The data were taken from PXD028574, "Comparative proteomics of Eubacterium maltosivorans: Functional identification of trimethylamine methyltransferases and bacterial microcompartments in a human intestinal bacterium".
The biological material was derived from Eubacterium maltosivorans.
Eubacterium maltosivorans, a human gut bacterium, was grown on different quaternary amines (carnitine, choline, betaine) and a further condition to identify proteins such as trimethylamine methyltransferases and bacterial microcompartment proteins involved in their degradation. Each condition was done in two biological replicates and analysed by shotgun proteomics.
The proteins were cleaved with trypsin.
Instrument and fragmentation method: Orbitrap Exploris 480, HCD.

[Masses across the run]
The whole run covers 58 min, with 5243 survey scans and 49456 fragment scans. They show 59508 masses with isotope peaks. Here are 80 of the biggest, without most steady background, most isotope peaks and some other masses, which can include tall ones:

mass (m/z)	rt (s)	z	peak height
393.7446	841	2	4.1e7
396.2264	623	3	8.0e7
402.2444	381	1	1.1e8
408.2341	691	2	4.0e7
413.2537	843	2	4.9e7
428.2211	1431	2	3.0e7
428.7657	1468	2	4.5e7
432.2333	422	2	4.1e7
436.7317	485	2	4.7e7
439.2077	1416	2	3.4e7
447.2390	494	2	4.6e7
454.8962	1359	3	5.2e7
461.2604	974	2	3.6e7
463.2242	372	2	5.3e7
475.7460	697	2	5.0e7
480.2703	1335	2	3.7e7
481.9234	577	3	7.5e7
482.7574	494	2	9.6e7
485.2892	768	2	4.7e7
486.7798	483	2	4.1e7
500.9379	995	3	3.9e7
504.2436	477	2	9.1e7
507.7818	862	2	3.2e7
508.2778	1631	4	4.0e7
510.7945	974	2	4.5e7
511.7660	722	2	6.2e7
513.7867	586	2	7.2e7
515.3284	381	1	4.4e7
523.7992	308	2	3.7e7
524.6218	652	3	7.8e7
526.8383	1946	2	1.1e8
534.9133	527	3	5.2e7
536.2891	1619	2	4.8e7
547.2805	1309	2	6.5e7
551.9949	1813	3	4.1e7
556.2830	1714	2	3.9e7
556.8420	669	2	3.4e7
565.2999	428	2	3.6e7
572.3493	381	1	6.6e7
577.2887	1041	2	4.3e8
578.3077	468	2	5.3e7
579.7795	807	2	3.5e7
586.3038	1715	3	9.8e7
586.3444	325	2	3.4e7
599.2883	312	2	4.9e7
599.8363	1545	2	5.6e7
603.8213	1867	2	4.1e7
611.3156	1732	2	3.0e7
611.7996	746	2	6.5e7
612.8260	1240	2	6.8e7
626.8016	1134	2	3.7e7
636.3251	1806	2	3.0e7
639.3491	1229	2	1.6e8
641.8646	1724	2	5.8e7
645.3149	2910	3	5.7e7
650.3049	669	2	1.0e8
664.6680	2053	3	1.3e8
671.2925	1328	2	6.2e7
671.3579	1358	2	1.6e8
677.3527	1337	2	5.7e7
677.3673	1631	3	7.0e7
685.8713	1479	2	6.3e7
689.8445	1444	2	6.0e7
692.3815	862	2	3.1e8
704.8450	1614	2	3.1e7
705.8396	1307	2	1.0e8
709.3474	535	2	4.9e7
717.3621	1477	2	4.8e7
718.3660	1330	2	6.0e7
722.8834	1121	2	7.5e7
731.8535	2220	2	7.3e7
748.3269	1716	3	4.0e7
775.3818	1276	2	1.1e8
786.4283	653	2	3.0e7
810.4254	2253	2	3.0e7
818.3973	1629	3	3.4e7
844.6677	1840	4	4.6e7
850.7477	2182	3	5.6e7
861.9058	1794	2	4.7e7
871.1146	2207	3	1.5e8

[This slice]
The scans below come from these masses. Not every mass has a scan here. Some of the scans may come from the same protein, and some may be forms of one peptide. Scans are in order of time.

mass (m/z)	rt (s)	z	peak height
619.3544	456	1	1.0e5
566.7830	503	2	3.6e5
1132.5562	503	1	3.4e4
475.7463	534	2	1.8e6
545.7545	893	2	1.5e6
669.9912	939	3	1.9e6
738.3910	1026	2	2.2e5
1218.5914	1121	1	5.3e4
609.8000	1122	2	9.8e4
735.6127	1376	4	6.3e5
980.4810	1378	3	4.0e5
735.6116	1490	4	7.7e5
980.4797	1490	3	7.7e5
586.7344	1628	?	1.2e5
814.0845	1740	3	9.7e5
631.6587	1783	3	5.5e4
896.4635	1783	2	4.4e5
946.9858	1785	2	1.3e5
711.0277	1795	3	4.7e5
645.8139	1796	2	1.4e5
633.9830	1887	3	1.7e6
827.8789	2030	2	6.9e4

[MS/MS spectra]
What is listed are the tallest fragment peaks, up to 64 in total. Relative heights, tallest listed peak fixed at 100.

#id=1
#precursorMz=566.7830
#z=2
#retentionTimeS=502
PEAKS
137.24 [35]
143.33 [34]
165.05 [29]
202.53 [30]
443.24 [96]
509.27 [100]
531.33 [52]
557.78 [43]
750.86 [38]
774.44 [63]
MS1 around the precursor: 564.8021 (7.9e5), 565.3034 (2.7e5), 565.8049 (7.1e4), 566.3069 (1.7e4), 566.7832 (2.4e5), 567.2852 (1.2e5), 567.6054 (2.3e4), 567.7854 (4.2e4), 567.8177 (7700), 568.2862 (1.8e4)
Top candidate: DDQDKLKDR
Certainty: very likely
Protein: Glutamate decarboxylase (CPZ25_017700, A0A4P9CDW7)
What each peak is: 443.24 y7-NH3^2 | 509.27 y8^2 | 531.33 y4 | 557.78 precursor-H2O^2 | 774.44 y6

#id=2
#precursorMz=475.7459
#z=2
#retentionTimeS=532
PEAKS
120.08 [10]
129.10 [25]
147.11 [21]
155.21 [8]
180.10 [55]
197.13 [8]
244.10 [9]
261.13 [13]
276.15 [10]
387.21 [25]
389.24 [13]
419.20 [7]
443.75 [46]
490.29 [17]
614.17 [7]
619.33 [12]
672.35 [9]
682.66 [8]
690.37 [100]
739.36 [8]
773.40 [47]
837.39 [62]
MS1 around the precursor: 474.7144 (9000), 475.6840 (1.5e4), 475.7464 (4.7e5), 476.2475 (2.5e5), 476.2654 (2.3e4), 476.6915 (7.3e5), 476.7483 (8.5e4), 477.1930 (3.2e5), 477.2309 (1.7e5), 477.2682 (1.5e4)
Top candidate: IM(+15.99)AETLEK
Certainty: near certain
Protein: Glutamate decarboxylase (CPZ25_017700, A0A4P9CDW7)
What each peak is: 129.10 y1-H2O | 147.11 y1 | 197.13 b2-CH4SO | 261.13 b2 | 276.15 y2 | 387.21 y7-CH4SO^2 | 389.24 y3 | 419.20 y7^2 | 443.75 precursor-CH4SO^2 | 490.29 y4 | 619.33 y5 | 672.35 y6-H2O | 690.37 y6 | 773.40 y7-CH4SO | 837.39 y7

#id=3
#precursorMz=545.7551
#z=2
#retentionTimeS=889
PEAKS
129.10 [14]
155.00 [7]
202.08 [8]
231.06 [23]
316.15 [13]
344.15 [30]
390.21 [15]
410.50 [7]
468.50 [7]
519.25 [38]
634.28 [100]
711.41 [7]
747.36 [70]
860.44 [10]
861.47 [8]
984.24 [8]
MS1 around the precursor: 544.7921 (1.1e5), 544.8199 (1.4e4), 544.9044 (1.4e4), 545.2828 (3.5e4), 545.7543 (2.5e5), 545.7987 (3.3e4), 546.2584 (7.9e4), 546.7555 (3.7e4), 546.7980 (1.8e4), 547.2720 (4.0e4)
Top candidate: DDLLDEGSAR
Certainty: near certain
Protein: Glutamate decarboxylase (CPZ25_017700, A0A4P9CDW7)
What each peak is: 231.06 b2 | 316.15 a3 | 344.15 b3 | 390.21 y4 | 519.25 y5 | 634.28 y6 | 747.36 y7 | 860.44 y8

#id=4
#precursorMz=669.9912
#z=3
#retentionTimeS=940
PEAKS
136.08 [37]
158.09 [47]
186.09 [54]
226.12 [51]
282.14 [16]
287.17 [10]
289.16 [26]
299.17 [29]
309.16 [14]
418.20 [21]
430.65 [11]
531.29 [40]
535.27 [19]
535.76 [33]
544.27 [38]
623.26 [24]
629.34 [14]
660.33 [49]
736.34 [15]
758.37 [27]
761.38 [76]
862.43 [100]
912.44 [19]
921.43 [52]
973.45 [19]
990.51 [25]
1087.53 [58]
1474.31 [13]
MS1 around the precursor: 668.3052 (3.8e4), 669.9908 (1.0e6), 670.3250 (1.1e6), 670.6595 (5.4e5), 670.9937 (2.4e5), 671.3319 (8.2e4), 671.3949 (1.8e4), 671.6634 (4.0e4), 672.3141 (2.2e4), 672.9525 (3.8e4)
Top candidate: NAIDKSEYPQTTELENR
Certainty: near certain
Protein: Glutamate decarboxylase (CPZ25_017700, A0A4P9CDW7)
What each peak is: 136.08 imm Y | 158.09 a2 | 186.09 b2 | 226.12 internal PQ | 282.14 b3-NH3 | 289.16 y2 | 299.17 b3 | 418.20 y3 | 531.29 y4 | 535.27 y9-H2O^2 | 535.76 y9-NH3^2 | 544.27 y9^2 | 660.33 y5 | 758.37 b7 | 761.38 y6 | 862.43 y7 | 921.43 b8 | 973.45 y8-NH3 | 1087.53 y9

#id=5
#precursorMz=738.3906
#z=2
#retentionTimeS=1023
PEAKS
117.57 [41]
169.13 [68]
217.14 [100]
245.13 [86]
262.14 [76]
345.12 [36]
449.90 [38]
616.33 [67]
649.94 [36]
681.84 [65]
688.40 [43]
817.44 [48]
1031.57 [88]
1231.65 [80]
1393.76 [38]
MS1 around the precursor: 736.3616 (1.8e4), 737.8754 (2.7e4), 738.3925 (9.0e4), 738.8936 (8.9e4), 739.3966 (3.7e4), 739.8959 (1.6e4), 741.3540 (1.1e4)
Top candidate: IMAETLEKNAIDK
Certainty: near certain
Protein: Glutamate decarboxylase (CPZ25_017700, A0A4P9CDW7)
What each peak is: 217.14 a2 | 245.13 b2 | 262.14 y2 | 616.33 y11^2 | 688.40 y6 | 817.44 y7 | 1031.57 y9 | 1231.65 y11

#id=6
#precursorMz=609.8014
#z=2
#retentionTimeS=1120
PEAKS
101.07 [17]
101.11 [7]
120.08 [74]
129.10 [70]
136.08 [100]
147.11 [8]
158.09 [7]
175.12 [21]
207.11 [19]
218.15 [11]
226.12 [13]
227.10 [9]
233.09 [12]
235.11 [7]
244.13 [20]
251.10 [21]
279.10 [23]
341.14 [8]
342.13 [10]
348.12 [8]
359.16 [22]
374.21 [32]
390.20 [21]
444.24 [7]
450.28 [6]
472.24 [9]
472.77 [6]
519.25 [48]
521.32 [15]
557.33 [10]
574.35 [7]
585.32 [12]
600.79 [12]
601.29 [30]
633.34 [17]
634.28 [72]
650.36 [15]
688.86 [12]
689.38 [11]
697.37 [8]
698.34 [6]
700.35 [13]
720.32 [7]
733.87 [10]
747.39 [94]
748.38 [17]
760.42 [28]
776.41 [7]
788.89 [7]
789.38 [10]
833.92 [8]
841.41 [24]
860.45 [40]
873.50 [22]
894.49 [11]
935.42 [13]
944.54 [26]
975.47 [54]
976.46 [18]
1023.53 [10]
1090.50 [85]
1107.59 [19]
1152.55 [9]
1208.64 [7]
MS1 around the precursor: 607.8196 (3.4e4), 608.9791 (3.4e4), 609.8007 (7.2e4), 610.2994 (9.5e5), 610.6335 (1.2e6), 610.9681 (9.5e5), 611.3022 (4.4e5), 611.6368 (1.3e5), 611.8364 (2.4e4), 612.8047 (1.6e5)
Compared with scan 3, this peptide measures about 128.09 Da heavier. The peaks in common include scan 3's y4, y5, y6 and y8. Shifted by that mass: scan 3's b2 to 359.16 (b3 here), b3 to 472.24 (b4 here).
Top candidate: KDDLLDEGSAR
Certainty: near certain
Protein: Glutamate decarboxylase (CPZ25_017700, A0A4P9CDW7)
What each peak is: 101.11 a1 | 158.09 y1-NH3 | 175.12 y1 | 226.12 b2-H2O | 227.10 b2-NH3 | 244.13 b2 | 341.14 b3-H2O | 342.13 b3-NH3 | 359.16 b3 | 390.20 y4 | 444.24 a4 | 472.24 b4 | 519.25 y5 | 557.33 a5 | 585.32 b5 | 600.79 precursor-H2O^2 | 601.29 precursor-NH3^2 | 634.28 y6 | 700.35 b6 | 860.45 y8 | 975.47 y9 | 1090.50 y10

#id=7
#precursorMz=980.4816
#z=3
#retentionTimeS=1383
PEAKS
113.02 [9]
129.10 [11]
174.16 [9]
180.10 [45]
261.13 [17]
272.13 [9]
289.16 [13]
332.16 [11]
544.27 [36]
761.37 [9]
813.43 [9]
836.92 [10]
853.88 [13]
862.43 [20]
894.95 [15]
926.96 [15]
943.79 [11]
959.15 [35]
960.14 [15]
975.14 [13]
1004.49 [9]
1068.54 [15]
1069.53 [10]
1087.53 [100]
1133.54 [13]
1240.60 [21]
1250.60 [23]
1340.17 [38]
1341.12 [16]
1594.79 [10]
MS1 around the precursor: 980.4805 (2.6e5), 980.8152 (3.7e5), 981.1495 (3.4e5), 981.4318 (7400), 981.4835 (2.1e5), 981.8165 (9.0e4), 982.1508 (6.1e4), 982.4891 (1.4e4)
Against scan 4, this peptide measures about 931.47 Da heavier. Recurring here: scan 4's y2, y6, y7, y9 and y9^2.
Top candidate: IM(+15.99)AETLEKNAIDKSEYPQTTELENR
Certainty: very likely
Protein: Glutamate decarboxylase (CPZ25_017700, A0A4P9CDW7)
What each peak is: 261.13 b2 | 272.13 y2-NH3 | 289.16 y2 | 332.16 b3 | 544.27 y9^2 | 761.37 y6 | 836.92 b15-NH3^2 | 862.43 y7 | 926.96 b16^2 | 959.15 precursor-CH4SO^3 | 1004.49 y17^2 | 1068.54 y18^2 | 1069.53 y9-H2O | 1087.53 y9 | 1250.60 y10 | 1340.17 y23^2 | 1594.79 y13

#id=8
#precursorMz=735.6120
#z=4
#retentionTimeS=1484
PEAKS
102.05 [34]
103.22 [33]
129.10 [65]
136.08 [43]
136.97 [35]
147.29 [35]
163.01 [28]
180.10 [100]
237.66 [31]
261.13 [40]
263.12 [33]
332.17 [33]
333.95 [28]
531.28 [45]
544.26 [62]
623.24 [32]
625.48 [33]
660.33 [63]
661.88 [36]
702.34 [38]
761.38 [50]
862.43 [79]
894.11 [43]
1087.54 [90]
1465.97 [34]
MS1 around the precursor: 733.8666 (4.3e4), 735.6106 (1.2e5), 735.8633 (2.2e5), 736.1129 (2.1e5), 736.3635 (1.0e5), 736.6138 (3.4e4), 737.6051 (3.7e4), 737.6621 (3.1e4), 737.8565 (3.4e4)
The same neutral mass as scan 7, in a different charge state, but 2 min later. Shared peaks include that scan's b2, b3, y6, y7, y9 and y9^2.
Top candidate: IM(+15.99)AETLEKNAIDKSEYPQTTELENR
Certainty: very likely
Protein: Glutamate decarboxylase (CPZ25_017700, A0A4P9CDW7)
What each peak is: 136.08 imm Y | 261.13 b2 | 332.17 b3 | 531.28 y4 | 544.26 y9^2 | 660.33 y5 | 761.38 y6 | 862.43 y7 | 1087.54 y9

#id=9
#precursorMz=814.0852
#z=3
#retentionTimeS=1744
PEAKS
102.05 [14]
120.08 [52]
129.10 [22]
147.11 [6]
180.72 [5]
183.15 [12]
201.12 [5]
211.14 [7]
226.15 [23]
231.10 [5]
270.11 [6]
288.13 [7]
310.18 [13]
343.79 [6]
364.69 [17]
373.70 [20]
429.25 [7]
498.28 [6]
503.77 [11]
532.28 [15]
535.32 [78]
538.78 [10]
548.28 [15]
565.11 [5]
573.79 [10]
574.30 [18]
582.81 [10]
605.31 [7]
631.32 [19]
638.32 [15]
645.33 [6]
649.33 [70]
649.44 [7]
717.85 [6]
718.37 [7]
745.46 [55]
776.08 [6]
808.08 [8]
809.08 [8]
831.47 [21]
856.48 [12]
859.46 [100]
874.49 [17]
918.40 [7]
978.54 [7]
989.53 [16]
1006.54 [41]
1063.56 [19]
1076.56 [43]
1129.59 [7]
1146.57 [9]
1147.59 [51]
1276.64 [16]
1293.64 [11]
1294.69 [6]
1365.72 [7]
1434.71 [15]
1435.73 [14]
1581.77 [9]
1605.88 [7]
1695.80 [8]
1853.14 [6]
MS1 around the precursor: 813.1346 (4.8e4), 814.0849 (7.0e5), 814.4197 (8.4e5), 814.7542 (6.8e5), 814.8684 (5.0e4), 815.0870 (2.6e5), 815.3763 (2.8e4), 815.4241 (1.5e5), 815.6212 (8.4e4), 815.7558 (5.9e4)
Top candidate: DRYLTPIFGTEASDEPLPKYK
Certainty: near certain
Protein: Glutamate decarboxylase (CPZ25_017700, A0A4P9CDW7)
What each peak is: 102.05 imm E | 120.08 imm F | 129.10 y1-H2O | 147.11 y1 | 183.15 internal PI-CO | 211.14 internal PI | 226.15 internal PK | 231.10 internal TE | 310.18 y2 | 364.69 b6-H2O^2 | 373.70 b6^2 | 503.77 b8^2 | 532.28 b9^2 | 535.32 y4 | 538.78 y9^2 | 548.28 b4 | 573.79 b10-H2O^2 | 574.30 y10^2 | 582.81 b10^2 | 631.32 b5-H2O | 638.32 b11-H2O^2 | 649.33 b5 | 717.85 y13^2 | 745.46 y6 | 808.08 precursor-H2O^3 | 831.47 a7 | 856.48 y7-H2O | 859.46 b7 | 874.49 y7 | 978.54 a8 | 989.53 y8 | 1006.54 b8 | 1063.56 b9 | 1076.56 y9 | 1129.59 y10-H2O | 1147.59 y10 | 1276.64 y11 | 1293.64 b11 | 1434.71 y13 | 1581.77 y14 | 1695.80 b15

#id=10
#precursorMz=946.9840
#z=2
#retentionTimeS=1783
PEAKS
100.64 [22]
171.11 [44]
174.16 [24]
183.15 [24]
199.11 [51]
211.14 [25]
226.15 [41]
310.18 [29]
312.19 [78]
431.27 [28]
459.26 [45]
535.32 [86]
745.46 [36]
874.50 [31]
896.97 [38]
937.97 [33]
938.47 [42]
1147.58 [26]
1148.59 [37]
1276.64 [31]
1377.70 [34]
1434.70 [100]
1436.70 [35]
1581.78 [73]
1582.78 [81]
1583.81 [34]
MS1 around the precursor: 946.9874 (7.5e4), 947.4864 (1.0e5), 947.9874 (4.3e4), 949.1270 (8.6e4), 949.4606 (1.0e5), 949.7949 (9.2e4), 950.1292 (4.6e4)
Against scan 9, the neutral mass is about 547.28 Da lighter. Shared peaks include scan 9's y2, y4, y6, y7, y10, y11, y13 and y14. Moved by the same mass: that scan's b8 to 459.26 (b4 here).
Top candidate: TPIFGTEASDEPLPKYK
Certainty: near certain
Protein: Glutamate decarboxylase (CPZ25_017700, A0A4P9CDW7)
What each peak is: 171.11 a2 | 183.15 internal PI-CO | 199.11 b2 | 211.14 internal PI | 226.15 internal PK | 310.18 y2 | 312.19 b3 | 431.27 a4 | 459.26 b4 | 535.32 y4 | 745.46 y6 | 874.50 y7 | 937.97 precursor-H2O^2 | 938.47 precursor-NH3^2 | 1147.58 y10 | 1148.59 y10 iso1 | 1276.64 y11 | 1377.70 y12 | 1434.70 y13 | 1581.78 y14 | 1582.78 y14 iso1 | 1583.81 b15

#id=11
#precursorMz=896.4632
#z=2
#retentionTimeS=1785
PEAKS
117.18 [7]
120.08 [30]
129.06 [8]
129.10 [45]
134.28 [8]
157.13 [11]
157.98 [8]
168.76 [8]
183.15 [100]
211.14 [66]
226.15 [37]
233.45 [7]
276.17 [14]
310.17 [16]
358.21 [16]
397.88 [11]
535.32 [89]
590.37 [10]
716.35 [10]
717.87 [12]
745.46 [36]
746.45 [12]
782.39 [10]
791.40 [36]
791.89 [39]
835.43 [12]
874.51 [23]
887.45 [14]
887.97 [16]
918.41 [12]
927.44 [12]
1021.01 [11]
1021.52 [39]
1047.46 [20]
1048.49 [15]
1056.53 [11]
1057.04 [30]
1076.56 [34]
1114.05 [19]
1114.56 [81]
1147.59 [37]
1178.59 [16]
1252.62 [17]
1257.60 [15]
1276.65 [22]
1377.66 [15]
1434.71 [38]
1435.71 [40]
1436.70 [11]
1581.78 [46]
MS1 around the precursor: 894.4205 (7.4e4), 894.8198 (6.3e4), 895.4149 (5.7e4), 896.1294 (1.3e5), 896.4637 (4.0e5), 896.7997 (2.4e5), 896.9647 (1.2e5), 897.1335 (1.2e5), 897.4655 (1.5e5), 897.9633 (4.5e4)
Relative to scan 10, this peptide measures about 101.04 Da lighter. Shared peaks include that scan's y2, y4, y6, y7, y10, y11, y13 and y14. Shifted by that mass: that scan's b3 to 211.14 (b2 here).
Top candidate: PIFGTEASDEPLPKYK
Certainty: near certain
Protein: Glutamate decarboxylase (CPZ25_017700, A0A4P9CDW7)
What each peak is: 120.08 imm F | 129.10 y1-H2O | 183.15 a2 | 211.14 b2 | 226.15 internal PK | 310.17 y2 | 358.21 b3 | 535.32 y4 | 716.35 b7 | 717.87 y13^2 | 745.46 y6 | 782.39 y14-H2O^2 | 791.40 y14^2 | 874.51 y7 | 887.45 precursor-H2O^2 | 918.41 b9 | 1047.46 b10 | 1076.56 y9 | 1147.59 y10 | 1257.60 b12 | 1276.65 y11 | 1377.66 y12 | 1434.71 y13 | 1435.71 y13 iso1 | 1581.78 y14

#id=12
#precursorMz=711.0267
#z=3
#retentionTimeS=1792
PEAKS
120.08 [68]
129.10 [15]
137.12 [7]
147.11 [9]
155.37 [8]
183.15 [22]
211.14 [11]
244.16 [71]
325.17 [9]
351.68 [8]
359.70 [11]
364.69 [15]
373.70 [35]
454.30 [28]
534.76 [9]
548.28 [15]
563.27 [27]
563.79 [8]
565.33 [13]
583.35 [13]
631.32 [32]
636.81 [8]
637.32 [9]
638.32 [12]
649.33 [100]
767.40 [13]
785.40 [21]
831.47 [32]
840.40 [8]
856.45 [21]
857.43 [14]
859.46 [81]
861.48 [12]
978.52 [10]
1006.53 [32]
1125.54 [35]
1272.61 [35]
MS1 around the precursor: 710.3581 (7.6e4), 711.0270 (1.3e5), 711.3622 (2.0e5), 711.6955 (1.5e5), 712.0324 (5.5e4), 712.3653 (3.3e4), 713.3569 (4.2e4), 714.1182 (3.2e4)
Top candidate: DRYLTPIFGT(-18.01)EASDEPLPK
Certainty: toss-up
Other contenders: DRYLTPIFGTE(-18.01)ASDEPLPK (toss-up)
Localization is not certain.
Protein: Glutamate decarboxylase (CPZ25_017700, A0A4P9CDW7)
What each peak is (first sequence): 120.08 imm F | 129.10 y1-H2O | 147.11 y1 | 183.15 internal PI-CO | 211.14 internal PI | 244.16 y2 | 325.17 b5^2 | 364.69 b6-H2O^2 | 373.70 b6^2 | 454.30 y4 | 534.76 y10^2 | 548.28 b4 | 563.27 y11^2 | 565.33 y5-H2O | 583.35 y5 | 631.32 b5-H2O | 636.81 y12^2 | 638.32 b11^2 | 649.33 b5 | 767.40 y7-H2O | 785.40 y7 | 831.47 a7 | 856.45 y8 | 859.46 b7 | 1006.53 b8 | 1125.54 y11 | 1272.61 y12

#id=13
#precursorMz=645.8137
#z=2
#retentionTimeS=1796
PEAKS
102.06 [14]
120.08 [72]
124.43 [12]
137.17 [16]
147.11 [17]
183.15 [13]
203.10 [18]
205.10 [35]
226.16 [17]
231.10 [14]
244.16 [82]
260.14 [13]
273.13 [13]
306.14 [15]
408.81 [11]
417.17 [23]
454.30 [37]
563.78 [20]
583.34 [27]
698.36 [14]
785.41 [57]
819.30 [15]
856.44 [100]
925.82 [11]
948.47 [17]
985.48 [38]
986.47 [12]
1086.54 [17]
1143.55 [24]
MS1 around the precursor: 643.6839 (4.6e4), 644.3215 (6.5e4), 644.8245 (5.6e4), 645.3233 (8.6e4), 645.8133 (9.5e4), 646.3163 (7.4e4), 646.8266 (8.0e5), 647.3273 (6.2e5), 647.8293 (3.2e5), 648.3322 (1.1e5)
Top candidate: FGTEASDEPLPK
Certainty: near certain
Protein: Glutamate decarboxylase (CPZ25_017700, A0A4P9CDW7)
What each peak is: 102.06 imm E | 120.08 imm F | 147.11 y1 | 203.10 internal TE-CO | 205.10 b2 | 226.16 y2-H2O | 231.10 internal TE | 244.16 y2 | 306.14 b3 | 417.17 b4-H2O | 454.30 y4 | 583.34 y5 | 698.36 y6 | 785.41 y7 | 819.30 b8-H2O | 856.44 y8 | 985.48 y9 | 1086.54 y10 | 1143.55 y11

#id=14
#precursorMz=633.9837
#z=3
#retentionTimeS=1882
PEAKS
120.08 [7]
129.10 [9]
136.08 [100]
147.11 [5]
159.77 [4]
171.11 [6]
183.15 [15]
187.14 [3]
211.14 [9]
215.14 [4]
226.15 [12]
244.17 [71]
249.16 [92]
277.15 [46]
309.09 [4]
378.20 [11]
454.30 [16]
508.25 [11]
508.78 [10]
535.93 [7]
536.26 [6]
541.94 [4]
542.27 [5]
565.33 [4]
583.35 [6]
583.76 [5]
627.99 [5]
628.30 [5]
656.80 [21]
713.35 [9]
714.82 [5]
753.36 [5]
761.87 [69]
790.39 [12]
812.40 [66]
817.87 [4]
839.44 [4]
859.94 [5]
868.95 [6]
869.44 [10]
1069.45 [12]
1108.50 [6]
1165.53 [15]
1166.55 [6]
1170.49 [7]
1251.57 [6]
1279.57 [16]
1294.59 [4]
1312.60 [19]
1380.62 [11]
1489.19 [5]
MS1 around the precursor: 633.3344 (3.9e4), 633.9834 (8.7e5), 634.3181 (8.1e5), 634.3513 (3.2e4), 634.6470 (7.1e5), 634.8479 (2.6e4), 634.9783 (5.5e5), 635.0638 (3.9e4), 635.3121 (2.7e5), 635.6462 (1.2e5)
Relative to scan 13, the neutral mass is about 609.32 Da heavier. Recurring here: scan 13's y1, y2, y4 and y5.
Top candidate: YLTPIFGTEASDEPLPK + a sodium ion in place of a proton (+21.982 Da) (site open)
Certainty: very likely
Protein: Glutamate decarboxylase (CPZ25_017700, A0A4P9CDW7)
What each peak is: 120.08 imm F | 129.10 y1-H2O | 136.08 imm Y | 147.11 y1 | 183.15 internal PI-CO | 187.14 internal LT-CO | 211.14 internal PI | 215.14 internal LT | 226.15 y2-H2O | 244.17 y2 | 249.16 a2 | 277.15 b2 | 378.20 b3 | 454.30 y4 | 508.25 y14^3 | 541.94 y15^3 | 542.27 y15^3 iso1 | 565.33 y5-H2O | 583.35 y5 | 627.99 precursor-H2O^3 | 628.30 precursor-NH3^3 | 656.80 y12^2 | 713.35 y13^2 | 753.36 y14-NH3^2 | 761.87 y14^2 | 812.40 y15^2 | 859.94 y16-H2O^2 | 868.95 y16^2 | 1108.50 y10 | 1165.53 y11 | 1294.59 y12-H2O | 1312.60 y12

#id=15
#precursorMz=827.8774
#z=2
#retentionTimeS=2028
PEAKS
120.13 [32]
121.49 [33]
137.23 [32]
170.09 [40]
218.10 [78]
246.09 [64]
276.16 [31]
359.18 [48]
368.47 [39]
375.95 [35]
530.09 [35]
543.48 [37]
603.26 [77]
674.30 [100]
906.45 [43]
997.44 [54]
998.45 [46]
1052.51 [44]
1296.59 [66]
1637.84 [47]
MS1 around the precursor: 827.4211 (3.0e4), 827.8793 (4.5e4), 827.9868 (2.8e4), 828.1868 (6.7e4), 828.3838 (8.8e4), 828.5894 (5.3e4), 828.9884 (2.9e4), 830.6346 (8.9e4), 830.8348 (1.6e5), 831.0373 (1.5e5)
Top candidate: NMIADLWHAPDDEK
Certainty: very likely
Protein: Glutamate decarboxylase (CPZ25_017700, A0A4P9CDW7)
What each peak is: 218.10 a2 | 246.09 b2 | 359.18 b3 | 603.26 y5 | 674.30 y6 | 997.44 y8 | 1052.51 b9 | 1296.59 y11

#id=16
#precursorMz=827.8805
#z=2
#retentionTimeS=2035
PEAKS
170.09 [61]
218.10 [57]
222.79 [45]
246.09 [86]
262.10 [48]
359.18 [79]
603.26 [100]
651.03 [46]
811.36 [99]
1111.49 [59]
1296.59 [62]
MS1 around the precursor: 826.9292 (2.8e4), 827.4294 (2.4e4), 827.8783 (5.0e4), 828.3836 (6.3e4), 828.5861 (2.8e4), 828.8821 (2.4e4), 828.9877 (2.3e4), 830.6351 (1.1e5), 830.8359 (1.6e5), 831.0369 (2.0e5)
Same precursor as scan 15 and at about the same time. The peaks in common include scan 15's b2, b3, y5 and y11.
Top candidate: NMIADLWHAPDDEK
Certainty: very likely
Protein: Glutamate decarboxylase (CPZ25_017700, A0A4P9CDW7)
What each peak is: 218.10 a2 | 246.09 b2 | 359.18 b3 | 603.26 y5 | 811.36 y7 | 1296.59 y11

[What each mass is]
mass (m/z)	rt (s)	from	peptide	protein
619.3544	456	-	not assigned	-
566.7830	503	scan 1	DDQDKLKDR	Glutamate decarboxylase (A0A4P9CDW7)
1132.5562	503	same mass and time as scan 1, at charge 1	DDQDKLKDR	Glutamate decarboxylase (A0A4P9CDW7)
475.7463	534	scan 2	IM(+15.99)AETLEK	Glutamate decarboxylase (A0A4P9CDW7)
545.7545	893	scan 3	DDLLDEGSAR	Glutamate decarboxylase (A0A4P9CDW7)
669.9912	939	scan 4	NAIDKSEYPQTTELENR	Glutamate decarboxylase (A0A4P9CDW7)
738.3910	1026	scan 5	IMAETLEKNAIDK	Glutamate decarboxylase (A0A4P9CDW7)
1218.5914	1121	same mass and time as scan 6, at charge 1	KDDLLDEGSAR	Glutamate decarboxylase (A0A4P9CDW7)
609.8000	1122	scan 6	KDDLLDEGSAR	Glutamate decarboxylase (A0A4P9CDW7)
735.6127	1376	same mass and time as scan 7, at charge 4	IM(+15.99)AETLEKNAIDKSEYPQTTELENR	Glutamate decarboxylase (A0A4P9CDW7)
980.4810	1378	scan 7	IM(+15.99)AETLEKNAIDKSEYPQTTELENR	Glutamate decarboxylase (A0A4P9CDW7)
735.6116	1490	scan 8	IM(+15.99)AETLEKNAIDKSEYPQTTELENR	Glutamate decarboxylase (A0A4P9CDW7)
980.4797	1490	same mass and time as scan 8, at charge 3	IM(+15.99)AETLEKNAIDKSEYPQTTELENR	Glutamate decarboxylase (A0A4P9CDW7)
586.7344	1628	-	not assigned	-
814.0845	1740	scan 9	DRYLTPIFGTEASDEPLPKYK	Glutamate decarboxylase (A0A4P9CDW7)
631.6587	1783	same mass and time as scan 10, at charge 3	TPIFGTEASDEPLPKYK	Glutamate decarboxylase (A0A4P9CDW7)
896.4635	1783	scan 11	PIFGTEASDEPLPKYK	Glutamate decarboxylase (A0A4P9CDW7)
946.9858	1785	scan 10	TPIFGTEASDEPLPKYK	Glutamate decarboxylase (A0A4P9CDW7)
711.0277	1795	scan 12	DRYLTPIFGT(-18.01)EASDEPLPK (site uncertain)	Glutamate decarboxylase (A0A4P9CDW7)
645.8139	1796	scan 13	FGTEASDEPLPK	Glutamate decarboxylase (A0A4P9CDW7)
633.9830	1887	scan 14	YLTPIFGTEASDEPLPK with a sodium ion in place of a proton (+21.982 Da) (unlocalised)	Glutamate decarboxylase (A0A4P9CDW7)
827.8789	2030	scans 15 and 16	NMIADLWHAPDDEK	Glutamate decarboxylase (A0A4P9CDW7)

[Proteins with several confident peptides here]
- Scans 1, 2, 3, 4, 5, 6, 7, 8, 9, 10, 11, 12, 13, 14, 15 and 16: 14 peptides of Glutamate decarboxylase (CPZ25_017700, A0A4P9CDW7). These scans cover residues 6-33, 49-59, 77-101 and 104-117 of its 472 residues.